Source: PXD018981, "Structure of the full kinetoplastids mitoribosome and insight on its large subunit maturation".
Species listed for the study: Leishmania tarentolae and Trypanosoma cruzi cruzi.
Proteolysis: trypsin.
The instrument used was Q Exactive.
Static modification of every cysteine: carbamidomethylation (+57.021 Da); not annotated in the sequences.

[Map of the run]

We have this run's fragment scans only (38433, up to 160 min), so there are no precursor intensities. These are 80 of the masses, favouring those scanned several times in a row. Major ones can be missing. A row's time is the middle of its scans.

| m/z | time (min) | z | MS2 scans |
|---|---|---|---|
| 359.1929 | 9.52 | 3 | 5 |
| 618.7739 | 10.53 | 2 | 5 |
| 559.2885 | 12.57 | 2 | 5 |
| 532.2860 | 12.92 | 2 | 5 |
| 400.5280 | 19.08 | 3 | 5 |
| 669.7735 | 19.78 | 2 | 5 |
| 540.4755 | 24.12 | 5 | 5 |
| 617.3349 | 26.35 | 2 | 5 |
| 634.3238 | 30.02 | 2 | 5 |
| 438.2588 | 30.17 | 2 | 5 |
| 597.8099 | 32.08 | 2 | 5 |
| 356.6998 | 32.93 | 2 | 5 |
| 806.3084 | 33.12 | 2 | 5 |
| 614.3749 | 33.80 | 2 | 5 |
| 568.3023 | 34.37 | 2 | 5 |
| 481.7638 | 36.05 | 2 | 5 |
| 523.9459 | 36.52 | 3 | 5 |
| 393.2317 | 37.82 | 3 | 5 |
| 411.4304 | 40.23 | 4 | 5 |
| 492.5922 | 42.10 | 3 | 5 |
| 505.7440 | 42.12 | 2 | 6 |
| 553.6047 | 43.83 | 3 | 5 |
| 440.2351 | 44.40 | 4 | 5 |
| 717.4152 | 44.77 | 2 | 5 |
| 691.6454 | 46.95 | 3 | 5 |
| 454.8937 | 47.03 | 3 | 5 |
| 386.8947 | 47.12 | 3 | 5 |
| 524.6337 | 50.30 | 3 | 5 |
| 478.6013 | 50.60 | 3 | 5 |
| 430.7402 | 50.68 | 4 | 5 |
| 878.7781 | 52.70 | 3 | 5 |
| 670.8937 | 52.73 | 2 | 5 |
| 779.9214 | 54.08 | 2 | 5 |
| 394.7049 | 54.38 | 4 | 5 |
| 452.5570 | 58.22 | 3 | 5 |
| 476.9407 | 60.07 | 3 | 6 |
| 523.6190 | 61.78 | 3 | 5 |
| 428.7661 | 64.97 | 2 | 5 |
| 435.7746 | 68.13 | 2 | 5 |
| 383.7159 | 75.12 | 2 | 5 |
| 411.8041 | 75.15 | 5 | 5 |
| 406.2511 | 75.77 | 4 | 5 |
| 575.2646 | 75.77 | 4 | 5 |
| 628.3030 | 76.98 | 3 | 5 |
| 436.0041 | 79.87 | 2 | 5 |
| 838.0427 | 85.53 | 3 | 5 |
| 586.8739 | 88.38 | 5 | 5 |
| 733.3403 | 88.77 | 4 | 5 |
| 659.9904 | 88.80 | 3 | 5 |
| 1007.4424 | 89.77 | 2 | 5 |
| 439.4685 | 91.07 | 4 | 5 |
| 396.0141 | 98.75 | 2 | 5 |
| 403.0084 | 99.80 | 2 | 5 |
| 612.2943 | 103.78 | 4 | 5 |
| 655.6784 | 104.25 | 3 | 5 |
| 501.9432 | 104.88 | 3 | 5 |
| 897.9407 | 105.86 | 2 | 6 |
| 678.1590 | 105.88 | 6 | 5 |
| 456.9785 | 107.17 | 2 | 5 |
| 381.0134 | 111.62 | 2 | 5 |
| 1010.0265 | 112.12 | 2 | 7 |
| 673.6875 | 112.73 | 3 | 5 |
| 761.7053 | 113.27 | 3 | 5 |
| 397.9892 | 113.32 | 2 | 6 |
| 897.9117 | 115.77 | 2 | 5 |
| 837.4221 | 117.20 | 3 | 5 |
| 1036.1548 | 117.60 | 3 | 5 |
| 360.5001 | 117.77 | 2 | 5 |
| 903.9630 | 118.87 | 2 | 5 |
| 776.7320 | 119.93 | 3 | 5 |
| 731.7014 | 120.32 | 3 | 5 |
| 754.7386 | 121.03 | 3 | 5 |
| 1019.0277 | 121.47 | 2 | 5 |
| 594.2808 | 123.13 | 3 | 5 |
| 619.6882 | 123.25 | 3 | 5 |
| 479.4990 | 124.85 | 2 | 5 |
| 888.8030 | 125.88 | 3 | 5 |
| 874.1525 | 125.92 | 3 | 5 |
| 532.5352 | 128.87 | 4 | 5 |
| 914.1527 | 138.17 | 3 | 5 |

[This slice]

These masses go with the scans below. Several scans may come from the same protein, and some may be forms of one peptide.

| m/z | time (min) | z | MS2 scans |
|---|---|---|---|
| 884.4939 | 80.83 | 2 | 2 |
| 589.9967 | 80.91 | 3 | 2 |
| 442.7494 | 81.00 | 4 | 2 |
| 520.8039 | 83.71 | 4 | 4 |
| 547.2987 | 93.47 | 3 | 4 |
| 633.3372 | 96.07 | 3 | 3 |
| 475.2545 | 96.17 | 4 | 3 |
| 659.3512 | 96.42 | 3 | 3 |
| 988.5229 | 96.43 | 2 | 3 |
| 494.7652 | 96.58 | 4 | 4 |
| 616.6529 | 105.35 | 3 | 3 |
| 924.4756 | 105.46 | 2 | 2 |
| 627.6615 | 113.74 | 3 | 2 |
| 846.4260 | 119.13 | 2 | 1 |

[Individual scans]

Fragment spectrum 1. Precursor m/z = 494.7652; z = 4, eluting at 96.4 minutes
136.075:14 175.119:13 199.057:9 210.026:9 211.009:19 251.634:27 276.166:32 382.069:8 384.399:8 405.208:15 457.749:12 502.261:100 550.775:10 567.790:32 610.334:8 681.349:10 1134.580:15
Top candidate: KRQEQMLYGINIPETR
How sure: probable
Source protein: Uncharacterized protein (C3747_87g53, A0A2V2WLL9, Trypanosoma cruzi)
Annotation: 502.261 -> y4, 276.166 -> y2, 567.790 -> b9++, 251.634 -> y4++, 405.208 -> y3, 1134.580 -> b9, 136.075 -> imm Y, 175.119 -> y1, 457.749 -> b7++, 681.349 -> b11++

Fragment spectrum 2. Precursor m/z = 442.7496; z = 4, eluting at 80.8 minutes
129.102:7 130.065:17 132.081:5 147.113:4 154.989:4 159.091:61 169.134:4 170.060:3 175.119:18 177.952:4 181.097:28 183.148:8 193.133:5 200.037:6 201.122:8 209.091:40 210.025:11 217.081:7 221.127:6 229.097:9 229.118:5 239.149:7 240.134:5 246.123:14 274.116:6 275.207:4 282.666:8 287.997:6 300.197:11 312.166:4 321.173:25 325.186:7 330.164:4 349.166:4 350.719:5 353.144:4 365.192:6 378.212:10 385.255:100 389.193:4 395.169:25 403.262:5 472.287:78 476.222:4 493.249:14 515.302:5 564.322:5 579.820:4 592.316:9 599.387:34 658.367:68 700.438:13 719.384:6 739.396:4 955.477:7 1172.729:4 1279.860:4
Top candidate: NLHGAVFTDLTPVQKK
How sure: secure
Source protein: Uncharacterized protein (C3747_87g53, A0A2V2WLL9, Trypanosoma cruzi)
Annotation: 385.255 -> y3-H2O, 599.387 -> y5, 493.249 -> b5, 700.438 -> y6, 300.197 -> y5++, 592.316 -> b6, 129.102 -> y1-H2O, 955.477 -> b9, 365.192 -> b3, 403.262 -> y3, 350.719 -> y6++, 564.322 -> a6, 515.302 -> y9++, 739.396 -> b7, 275.207 -> y2, 476.222 -> b5-NH3, 579.820 -> y10-H2O++, 147.113 -> y1

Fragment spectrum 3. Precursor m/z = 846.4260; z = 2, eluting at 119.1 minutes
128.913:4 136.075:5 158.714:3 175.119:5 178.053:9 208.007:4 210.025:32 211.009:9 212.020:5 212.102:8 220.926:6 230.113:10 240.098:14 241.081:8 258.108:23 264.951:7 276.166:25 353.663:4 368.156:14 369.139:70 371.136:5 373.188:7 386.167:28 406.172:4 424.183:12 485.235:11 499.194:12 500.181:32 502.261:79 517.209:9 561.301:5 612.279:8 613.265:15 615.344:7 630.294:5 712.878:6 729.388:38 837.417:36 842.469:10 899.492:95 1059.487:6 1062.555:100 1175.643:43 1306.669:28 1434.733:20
Compared with scan 1, this peptide measures about 284.19 Da lighter. The peaks in common include that scan's y1, y2 and y4.
Top candidate: QEQMLYGINIPETR
How sure: secure
Source protein: Uncharacterized protein (C3747_87g53, A0A2V2WLL9, Trypanosoma cruzi)
Annotation: 1062.555 -> y9, 899.492 -> y8, 502.261 -> y4, 369.139 -> b3-NH3, 1175.643 -> y10, 729.388 -> y6, 837.417 -> p-H2O++, 500.181 -> b4-NH3, 386.167 -> b3, 1306.669 -> y11, 276.166 -> y2, 258.108 -> b2, 1434.733 -> y12, 613.265 -> b5-NH3, 240.098 -> b2-H2O, 368.156 -> b3-H2O, 499.194 -> b4-H2O, 485.235 -> y4-NH3, 842.469 -> y7, 230.113 -> a2, 517.209 -> b4, 241.081 -> b2-NH3, 612.279 -> b5-H2O, 615.344 -> y5, 373.188 -> internal QML, 1059.487 -> b9-H2O, 175.119 -> y1, 136.075 -> imm Y, 630.294 -> b5

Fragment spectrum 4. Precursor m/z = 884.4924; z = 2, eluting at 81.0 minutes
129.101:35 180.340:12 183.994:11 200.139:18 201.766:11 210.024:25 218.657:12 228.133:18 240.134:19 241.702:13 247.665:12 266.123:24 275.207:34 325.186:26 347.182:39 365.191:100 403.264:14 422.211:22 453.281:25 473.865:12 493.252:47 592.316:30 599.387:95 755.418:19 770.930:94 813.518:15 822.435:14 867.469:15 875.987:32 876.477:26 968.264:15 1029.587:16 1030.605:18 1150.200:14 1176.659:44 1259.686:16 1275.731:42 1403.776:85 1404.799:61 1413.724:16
The same neutral mass as scan 2, at another charge and at about the same time. Shared peaks include scan 2's b3, b5, b6, y2, y3 and y5.
Top candidate: NLHGAVFTDLTPVQKK
How sure: secure
Source protein: Uncharacterized protein (C3747_87g53, A0A2V2WLL9, Trypanosoma cruzi)
Annotation: 365.191 -> b3, 599.387 -> y5, 770.930 -> y14++, 1403.776 -> y13, 493.252 -> b5, 1176.659 -> y10, 1275.731 -> y11, 347.182 -> b3-H2O, 129.101 -> y1-H2O, 275.207 -> y2, 875.987 -> p-NH3++, 592.316 -> b6, 325.186 -> internal PVQ, 453.281 -> internal PVQK, 266.123 -> internal HGA, 422.211 -> b4, 228.133 -> b2, 200.139 -> a2, 1029.587 -> y9, 813.518 -> y7, 403.264 -> y3, 822.435 -> b8-H2O

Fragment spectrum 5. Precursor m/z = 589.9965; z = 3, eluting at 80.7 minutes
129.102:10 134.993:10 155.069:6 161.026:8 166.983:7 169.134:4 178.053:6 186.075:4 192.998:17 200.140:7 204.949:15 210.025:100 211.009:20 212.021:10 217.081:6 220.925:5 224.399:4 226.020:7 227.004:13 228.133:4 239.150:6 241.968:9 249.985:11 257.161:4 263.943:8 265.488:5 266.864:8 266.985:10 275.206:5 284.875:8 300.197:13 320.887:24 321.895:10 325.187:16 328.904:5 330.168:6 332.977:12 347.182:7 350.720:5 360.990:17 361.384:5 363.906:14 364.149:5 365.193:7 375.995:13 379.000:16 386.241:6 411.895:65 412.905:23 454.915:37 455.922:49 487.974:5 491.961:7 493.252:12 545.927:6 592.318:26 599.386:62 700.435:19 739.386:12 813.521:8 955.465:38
The same neutral mass as scan 2, at another charge and at about the same time. Shared peaks include that scan's b6, b7, b9, y2, y5, y5++, y6 and y6++.
Top candidate: NLHGAVFTDLTPVQKK
How sure: secure
Source protein: Uncharacterized protein (C3747_87g53, A0A2V2WLL9, Trypanosoma cruzi)
Annotation: 599.386 -> y5, 955.465 -> b9, 592.318 -> b6, 700.435 -> y6, 325.187 -> internal PVQ, 300.197 -> y5++, 493.252 -> b5, 739.386 -> b7, 129.102 -> y1-H2O, 813.521 -> y7, 347.182 -> b3-H2O, 200.140 -> a2, 365.193 -> b3, 386.241 -> y3-NH3, 330.168 -> internal TDL, 364.149 -> internal FTD, 275.206 -> y2, 350.720 -> y6++, 228.133 -> b2

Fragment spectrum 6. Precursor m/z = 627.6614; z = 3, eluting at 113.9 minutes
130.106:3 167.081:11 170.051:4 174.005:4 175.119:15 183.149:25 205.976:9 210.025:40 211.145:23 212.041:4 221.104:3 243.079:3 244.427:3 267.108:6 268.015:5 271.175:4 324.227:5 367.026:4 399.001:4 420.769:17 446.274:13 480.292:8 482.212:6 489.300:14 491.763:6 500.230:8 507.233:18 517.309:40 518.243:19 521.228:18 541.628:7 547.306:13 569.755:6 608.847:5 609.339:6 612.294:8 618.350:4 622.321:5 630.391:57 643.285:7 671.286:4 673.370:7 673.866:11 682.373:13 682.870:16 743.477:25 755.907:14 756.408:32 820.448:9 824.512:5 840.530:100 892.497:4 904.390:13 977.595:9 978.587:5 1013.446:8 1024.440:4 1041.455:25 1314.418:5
Top candidate: (-17.03)-QMKFEQEHPLLASALR
How sure: secure
Source protein: Uncharacterized protein (C3747_87g53, A0A2V2WLL9, Trypanosoma cruzi)
Annotation: 840.530 -> y8, 630.391 -> y6, 517.309 -> y5, 1041.455 -> b8, 183.149 -> internal PL-CO, 743.477 -> y7, 211.145 -> internal PL, 518.243 -> b4, 521.228 -> b8++, 420.769 -> y8++, 682.870 -> y12++ iso1, 175.119 -> y1, 755.907 -> y13++, 489.300 -> y9++, 904.390 -> b7, 682.373 -> y12++, 446.274 -> y4, 673.866 -> y12-NH3++, 977.595 -> y9, 500.230 -> b4-H2O, 480.292 -> y9-H2O++, 673.370 -> y12-H2O++, 569.755 -> b9++, 609.339 -> y11-NH3++, 267.108 -> internal EH, 608.847 -> y11-H2O++, 324.227 -> internal PLL, 271.175 -> y2-NH3, 243.079 -> b2

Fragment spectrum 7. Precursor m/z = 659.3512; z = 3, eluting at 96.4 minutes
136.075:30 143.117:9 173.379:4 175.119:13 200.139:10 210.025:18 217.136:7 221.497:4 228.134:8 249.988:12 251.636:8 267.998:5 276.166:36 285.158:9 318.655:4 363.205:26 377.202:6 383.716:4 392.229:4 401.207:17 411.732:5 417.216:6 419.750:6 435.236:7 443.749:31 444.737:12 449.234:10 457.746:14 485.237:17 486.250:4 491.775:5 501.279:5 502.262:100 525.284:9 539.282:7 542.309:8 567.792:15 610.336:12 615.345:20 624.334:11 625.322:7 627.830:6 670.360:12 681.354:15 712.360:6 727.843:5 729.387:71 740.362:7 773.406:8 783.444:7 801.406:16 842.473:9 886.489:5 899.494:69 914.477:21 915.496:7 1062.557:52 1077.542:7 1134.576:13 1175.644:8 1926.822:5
The same neutral mass as scan 1, in a different charge state and at about the same time. Shared peaks include that scan's b7++, b9, b9++, b11++, y1, y2, y4 and y4++.
Top candidate: KRQEQMLYGINIPETR
How sure: secure
Source protein: Uncharacterized protein (C3747_87g53, A0A2V2WLL9, Trypanosoma cruzi)
Annotation: 502.262 -> y4, 729.387 -> y6, 899.494 -> y8, 1062.557 -> y9, 276.166 -> y2, 136.075 -> imm Y, 914.477 -> b7, 615.345 -> y5, 485.237 -> y4-NH3, 401.207 -> b6++, 801.406 -> b6, 681.354 -> b11++, 567.792 -> b9++, 457.746 -> b7++, 1134.576 -> b9, 175.119 -> y1, 670.360 -> b5, 624.334 -> b10++, 200.139 -> internal IN-CO, 449.234 -> b7-NH3++, 285.158 -> internal GIN, 842.473 -> y7, 525.284 -> b4-NH3, 251.636 -> y4++, 773.406 -> a6, 228.134 -> internal IN, 1175.644 -> y10, 542.309 -> b4, 1077.542 -> b8, 539.282 -> b8++, 712.360 -> y6-NH3, 886.489 -> a7

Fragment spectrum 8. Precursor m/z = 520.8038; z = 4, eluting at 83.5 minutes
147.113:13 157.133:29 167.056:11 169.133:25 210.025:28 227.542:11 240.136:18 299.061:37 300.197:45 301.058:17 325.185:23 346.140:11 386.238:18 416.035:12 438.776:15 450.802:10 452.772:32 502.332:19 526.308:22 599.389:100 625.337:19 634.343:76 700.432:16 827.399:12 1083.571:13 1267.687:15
Compared with scan 2, this peptide measures about 312.22 Da heavier. Shared peaks include scan 2's y1, y5, y5++ and y6. Moved by the same mass: that scan's b9 to 1267.687 (b12 here).
Top candidate: ALKNLHGAVFTDLTPVQKK
How sure: probable
Source protein: Uncharacterized protein (C3747_87g53, A0A2V2WLL9, Trypanosoma cruzi)
Annotation: 599.389 -> y5, 634.343 -> b12++, 300.197 -> y5++, 452.772 -> b9++, 157.133 -> a2, 325.185 -> internal PVQ, 526.308 -> b10++, 625.337 -> b12-H2O++, 502.332 -> y4, 386.238 -> y3-NH3, 700.432 -> y6, 1267.687 -> b12, 147.113 -> y1

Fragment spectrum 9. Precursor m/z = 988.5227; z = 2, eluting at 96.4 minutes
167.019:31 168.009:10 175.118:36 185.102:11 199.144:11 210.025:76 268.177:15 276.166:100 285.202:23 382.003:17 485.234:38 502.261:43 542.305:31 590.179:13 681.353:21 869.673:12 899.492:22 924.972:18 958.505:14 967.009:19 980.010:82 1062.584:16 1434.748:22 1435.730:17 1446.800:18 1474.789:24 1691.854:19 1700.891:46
The same neutral mass as scan 1, at another charge and at about the same time. Shared peaks include scan 1's b11++, y1, y2 and y4.
Top candidate: KRQEQMLYGINIPETR
How sure: probable
Source protein: Uncharacterized protein (C3747_87g53, A0A2V2WLL9, Trypanosoma cruzi)
Annotation: 276.166 -> y2, 980.010 -> p-NH3++, 1700.891 -> b14, 502.261 -> y4, 485.234 -> y4-NH3, 175.118 -> y1, 542.305 -> b4, 1474.789 -> b12, 285.202 -> b2, 899.492 -> y8, 1434.748 -> y12, 681.353 -> b11++, 1691.854 -> y14, 268.177 -> b2-NH3

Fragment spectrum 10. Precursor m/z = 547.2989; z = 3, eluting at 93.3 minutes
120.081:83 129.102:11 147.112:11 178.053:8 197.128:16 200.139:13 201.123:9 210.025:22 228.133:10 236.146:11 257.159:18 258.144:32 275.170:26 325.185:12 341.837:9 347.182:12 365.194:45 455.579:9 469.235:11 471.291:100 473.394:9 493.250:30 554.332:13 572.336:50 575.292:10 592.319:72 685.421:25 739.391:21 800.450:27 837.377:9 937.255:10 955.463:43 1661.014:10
Against scan 5, the neutral mass is about 128.09 Da lighter. The peaks in common include that scan's b2, b3, b5, b6, b7 and b9. Moved by the same mass, divided by the ion's charge: that scan's y2 to 147.112 (y1 here), y5 to 471.291 (y4 here), y5++ to 236.146 (y4++ here), y6 to 572.336 (y5 here), y7 to 685.421 (y6 here).
Top candidate: NLHGAVFTDLTPVQK
How sure: secure
Source protein: Uncharacterized protein (C3747_87g53, A0A2V2WLL9, Trypanosoma cruzi)
Annotation: 471.291 -> y4, 120.081 -> imm F, 592.319 -> b6, 572.336 -> y5, 365.194 -> b3, 955.463 -> b9, 258.144 -> y2-NH3, 493.250 -> b5, 800.450 -> y7, 275.170 -> y2, 685.421 -> y6, 739.391 -> b7, 257.159 -> y2-H2O, 197.128 -> internal PV, 200.139 -> a2, 554.332 -> y5-H2O, 347.182 -> b3-H2O, 325.185 -> internal PVQ, 236.146 -> y4++, 469.235 -> b9-H2O++, 147.112 -> y1, 129.102 -> y1-H2O, 228.133 -> b2, 575.292 -> b6-NH3

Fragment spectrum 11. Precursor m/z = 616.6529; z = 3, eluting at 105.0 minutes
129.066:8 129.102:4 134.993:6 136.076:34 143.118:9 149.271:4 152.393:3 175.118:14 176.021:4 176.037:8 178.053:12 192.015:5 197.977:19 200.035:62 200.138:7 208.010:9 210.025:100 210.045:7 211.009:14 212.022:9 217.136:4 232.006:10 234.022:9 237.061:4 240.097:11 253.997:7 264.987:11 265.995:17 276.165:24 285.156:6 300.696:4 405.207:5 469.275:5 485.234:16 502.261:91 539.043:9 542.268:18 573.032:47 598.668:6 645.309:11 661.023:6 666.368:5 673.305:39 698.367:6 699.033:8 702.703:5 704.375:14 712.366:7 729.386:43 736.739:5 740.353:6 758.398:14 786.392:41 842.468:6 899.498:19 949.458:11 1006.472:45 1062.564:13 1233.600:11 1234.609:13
Against scan 9, the neutral mass is about 128.09 Da lighter. Shared peaks include scan 9's y1, y2, y4 and y8.
Top candidate: RQEQMLYGINIPETR
How sure: secure
Source protein: Uncharacterized protein (C3747_87g53, A0A2V2WLL9, Trypanosoma cruzi)
Annotation: 502.261 -> y4, 1006.472 -> b8, 729.386 -> y6, 786.392 -> b6, 673.305 -> b5, 136.076 -> imm Y, 276.165 -> y2, 899.498 -> y8, 542.268 -> b4, 485.234 -> y4-NH3, 175.118 -> y1, 758.398 -> a6, 1234.609 -> b10 iso1, 1062.564 -> y9, 1233.600 -> b10, 645.309 -> a5, 949.458 -> b7, 712.366 -> y6-NH3, 285.156 -> internal GIN, 842.468 -> y7, 405.207 -> y3

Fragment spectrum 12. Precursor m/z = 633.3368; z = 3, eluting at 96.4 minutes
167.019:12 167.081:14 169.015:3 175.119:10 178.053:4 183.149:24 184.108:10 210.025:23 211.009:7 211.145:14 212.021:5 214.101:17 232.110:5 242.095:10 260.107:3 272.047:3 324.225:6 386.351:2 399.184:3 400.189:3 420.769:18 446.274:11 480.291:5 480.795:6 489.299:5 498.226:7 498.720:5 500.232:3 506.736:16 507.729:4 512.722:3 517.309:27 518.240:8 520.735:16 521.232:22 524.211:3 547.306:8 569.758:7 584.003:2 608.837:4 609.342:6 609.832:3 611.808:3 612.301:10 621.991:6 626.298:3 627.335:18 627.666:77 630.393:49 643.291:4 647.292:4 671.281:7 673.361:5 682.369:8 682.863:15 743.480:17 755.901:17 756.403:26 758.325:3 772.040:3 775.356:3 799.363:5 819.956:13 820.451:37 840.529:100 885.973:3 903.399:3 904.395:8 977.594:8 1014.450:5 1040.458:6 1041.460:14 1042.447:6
Against scan 6, this peptide measures about 17.03 Da heavier. Shared peaks include scan 6's y6, y7, y8, y8++, y9, y9++, y12++ and y13++. Shifted by that mass: scan 6's b2 to 260.107.
Top candidate: QMKFEQEHPLLASALR
How sure: secure
Source protein: Uncharacterized protein (C3747_87g53, A0A2V2WLL9, Trypanosoma cruzi)
Annotation: 840.529 -> y8, 627.666 -> p-NH3+++, 630.393 -> y6, 517.309 -> y5, 756.403 -> y13++ iso1, 183.149 -> internal PL-CO, 521.232 -> b8-NH3++, 627.335 -> p-H2O+++, 420.769 -> y8++, 743.480 -> y7, 755.901 -> y13++, 520.735 -> b8-H2O++, 211.145 -> internal PL, 819.956 -> y14++, 446.274 -> y4, 175.119 -> y1, 242.095 -> b2-H2O, 682.369 -> y12++, 518.240 -> b4-NH3, 977.594 -> y9, 904.395 -> b7-NH3, 569.758 -> b9-NH3++, 609.342 -> y11-NH3++, 1040.458 -> b8-H2O, 480.795 -> y9-H2O++ iso1, 480.291 -> y9-H2O++, 232.110 -> a2, 489.299 -> y9++, 673.361 -> y12-H2O++, 647.292 -> b5-NH3, 608.837 -> y11-H2O++, 626.298 -> b10-NH3++, 903.399 -> b7-H2O, 524.211 -> internal EQEH, 260.107 -> b2

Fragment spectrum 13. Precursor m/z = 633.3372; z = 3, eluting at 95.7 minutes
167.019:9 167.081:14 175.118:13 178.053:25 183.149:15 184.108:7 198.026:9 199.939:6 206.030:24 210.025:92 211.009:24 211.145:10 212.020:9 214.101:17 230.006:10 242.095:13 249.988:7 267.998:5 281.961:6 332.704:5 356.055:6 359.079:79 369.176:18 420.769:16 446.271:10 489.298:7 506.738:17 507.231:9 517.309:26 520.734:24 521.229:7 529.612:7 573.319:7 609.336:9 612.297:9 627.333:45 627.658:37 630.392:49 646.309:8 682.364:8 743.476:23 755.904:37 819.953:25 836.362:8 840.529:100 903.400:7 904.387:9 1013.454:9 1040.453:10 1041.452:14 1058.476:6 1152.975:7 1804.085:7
Same precursor as scan 12. The peaks in common include that scan's y6, y7, y8, y8++, y9++, y12++, y13++ and y14++.
Top candidate: QMKFEQEHPLLASALR
How sure: secure
Source protein: Uncharacterized protein (C3747_87g53, A0A2V2WLL9, Trypanosoma cruzi)
Annotation: 840.529 -> y8, 630.392 -> y6, 627.333 -> p-H2O+++, 755.904 -> y13++, 627.658 -> p-NH3+++, 517.309 -> y5, 819.953 -> y14++, 520.734 -> b8-H2O++, 743.476 -> y7, 420.769 -> y8++, 183.149 -> internal PL-CO, 1041.452 -> b8-NH3, 242.095 -> b2-H2O, 175.118 -> y1, 211.145 -> internal PL, 1040.453 -> b8-H2O, 446.271 -> y4, 904.387 -> b7-NH3, 609.336 -> y11-NH3++, 682.364 -> y12++, 489.298 -> y9++, 903.400 -> b7-H2O, 521.229 -> b8-NH3++, 1058.476 -> b8

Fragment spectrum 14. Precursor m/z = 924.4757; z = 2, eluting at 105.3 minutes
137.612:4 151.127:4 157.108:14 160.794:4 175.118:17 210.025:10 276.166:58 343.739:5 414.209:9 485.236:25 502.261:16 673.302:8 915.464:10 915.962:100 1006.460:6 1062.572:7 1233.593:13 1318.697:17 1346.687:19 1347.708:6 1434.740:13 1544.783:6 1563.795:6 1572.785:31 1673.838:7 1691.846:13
Same neutral mass as scan 11, in a different charge state and at about the same time. Recurring here: that scan's b5, b8, b10, y1, y2, y4 and y9.
Top candidate: RQEQMLYGINIPETR
How sure: secure
Source protein: Uncharacterized protein (C3747_87g53, A0A2V2WLL9, Trypanosoma cruzi)
Annotation: 915.962 -> p-NH3++, 276.166 -> y2, 1572.785 -> b13, 485.236 -> y4-NH3, 1346.687 -> b11, 175.118 -> y1, 1318.697 -> a11, 502.261 -> y4, 157.108 -> y1-H2O, 1691.846 -> y14, 1434.740 -> y12, 1233.593 -> b10, 915.464 -> p-H2O++, 414.209 -> b3, 673.302 -> b5, 1062.572 -> y9, 1673.838 -> b14, 1563.795 -> y13, 1544.783 -> a13, 1006.460 -> b8

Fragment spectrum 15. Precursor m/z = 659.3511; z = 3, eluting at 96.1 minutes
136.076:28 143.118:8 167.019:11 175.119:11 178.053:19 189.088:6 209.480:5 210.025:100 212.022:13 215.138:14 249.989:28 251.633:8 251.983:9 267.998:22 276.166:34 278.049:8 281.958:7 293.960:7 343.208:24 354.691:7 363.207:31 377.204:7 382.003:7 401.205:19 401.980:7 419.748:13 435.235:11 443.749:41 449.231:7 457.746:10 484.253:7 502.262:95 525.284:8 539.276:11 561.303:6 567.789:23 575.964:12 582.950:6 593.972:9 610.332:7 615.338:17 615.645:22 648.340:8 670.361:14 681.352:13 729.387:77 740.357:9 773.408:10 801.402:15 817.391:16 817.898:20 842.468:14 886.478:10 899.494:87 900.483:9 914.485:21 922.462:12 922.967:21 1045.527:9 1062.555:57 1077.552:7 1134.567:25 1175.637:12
Same neutral mass as scan 1, in a different charge state and at about the same time. Shared peaks include scan 1's b7++, b9, b9++, b11++, y1, y2, y4 and y4++.
Top candidate: KRQEQMLYGINIPETR
How sure: secure
Source protein: Uncharacterized protein (C3747_87g53, A0A2V2WLL9, Trypanosoma cruzi)
Annotation: 502.262 -> y4, 899.494 -> y8, 729.387 -> y6, 1062.555 -> y9, 276.166 -> y2, 136.076 -> imm Y, 1134.567 -> b9, 567.789 -> b9++, 914.485 -> b7, 401.205 -> b6++, 615.338 -> y5, 801.402 -> b6, 842.468 -> y7, 670.361 -> b5, 681.352 -> b11++, 1175.637 -> y10, 175.119 -> y1, 539.276 -> b8++, 457.746 -> b7++, 773.408 -> a6, 1045.527 -> y9-NH3, 251.633 -> y4++, 449.231 -> b7-NH3++, 1077.552 -> b8, 484.253 -> y4-H2O

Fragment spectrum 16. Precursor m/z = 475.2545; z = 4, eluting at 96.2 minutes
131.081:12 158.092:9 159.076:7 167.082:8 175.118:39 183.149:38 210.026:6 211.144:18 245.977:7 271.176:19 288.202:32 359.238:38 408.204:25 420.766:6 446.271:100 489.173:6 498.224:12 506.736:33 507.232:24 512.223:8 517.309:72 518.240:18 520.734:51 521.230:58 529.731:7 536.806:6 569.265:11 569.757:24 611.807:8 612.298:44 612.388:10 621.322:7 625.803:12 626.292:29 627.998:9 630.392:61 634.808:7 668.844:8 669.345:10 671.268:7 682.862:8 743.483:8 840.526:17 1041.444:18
The same neutral mass as scan 12, at another charge and at about the same time. Shared peaks include that scan's y1, y4, y5, y6, y7, y8 and y8++.
Top candidate: QMKFEQEHPLLASALR
How sure: secure
Source protein: Uncharacterized protein (C3747_87g53, A0A2V2WLL9, Trypanosoma cruzi)
Annotation: 446.271 -> y4, 517.309 -> y5, 630.392 -> y6, 521.230 -> b8-NH3++, 520.734 -> b8-H2O++, 175.118 -> y1, 183.149 -> internal PL-CO, 359.238 -> y3, 288.202 -> y2, 626.292 -> b10-NH3++, 569.757 -> b9-NH3++, 271.176 -> y2-NH3, 1041.444 -> b8-NH3, 211.144 -> internal PL, 518.240 -> b4-NH3, 840.526 -> y8, 131.081 -> internal AS-CO, 625.803 -> b10-H2O++, 569.265 -> b9-H2O++, 158.092 -> y1-NH3, 743.483 -> y7, 634.808 -> b10++, 159.076 -> internal AS, 420.766 -> y8++

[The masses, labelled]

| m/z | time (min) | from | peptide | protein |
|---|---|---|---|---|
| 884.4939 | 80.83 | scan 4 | NLHGAVFTDLTPVQKK | Uncharacterized protein (A0A2V2WLL9) |
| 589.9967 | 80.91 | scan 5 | NLHGAVFTDLTPVQKK | Uncharacterized protein (A0A2V2WLL9) |
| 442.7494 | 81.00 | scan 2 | NLHGAVFTDLTPVQKK | Uncharacterized protein (A0A2V2WLL9) |
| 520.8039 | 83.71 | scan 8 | ALKNLHGAVFTDLTPVQKK | Uncharacterized protein (A0A2V2WLL9) |
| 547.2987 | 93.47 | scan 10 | NLHGAVFTDLTPVQK | Uncharacterized protein (A0A2V2WLL9) |
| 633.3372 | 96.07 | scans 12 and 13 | QMKFEQEHPLLASALR | Uncharacterized protein (A0A2V2WLL9) |
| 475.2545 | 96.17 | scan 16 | QMKFEQEHPLLASALR | Uncharacterized protein (A0A2V2WLL9) |
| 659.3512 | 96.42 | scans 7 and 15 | KRQEQMLYGINIPETR | Uncharacterized protein (A0A2V2WLL9) |
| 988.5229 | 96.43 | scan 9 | KRQEQMLYGINIPETR | Uncharacterized protein (A0A2V2WLL9) |
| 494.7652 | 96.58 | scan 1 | KRQEQMLYGINIPETR | Uncharacterized protein (A0A2V2WLL9) |
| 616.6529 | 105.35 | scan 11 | RQEQMLYGINIPETR | Uncharacterized protein (A0A2V2WLL9) |
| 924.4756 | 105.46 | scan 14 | RQEQMLYGINIPETR | Uncharacterized protein (A0A2V2WLL9) |
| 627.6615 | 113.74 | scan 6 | (-17.03)-QMKFEQEHPLLASALR | Uncharacterized protein (A0A2V2WLL9) |
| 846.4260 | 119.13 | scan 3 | QEQMLYGINIPETR | Uncharacterized protein (A0A2V2WLL9) |

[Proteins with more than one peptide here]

- Scans 1, 2, 3, 4, 5, 6, 7, 8, 9, 10, 11, 12, 13, 14, 15 and 16: 7 peptides of Uncharacterized protein (C3747_87g53, A0A2V2WLL9, Trypanosoma cruzi). These scans cover residues 95-144 of its 429 residues.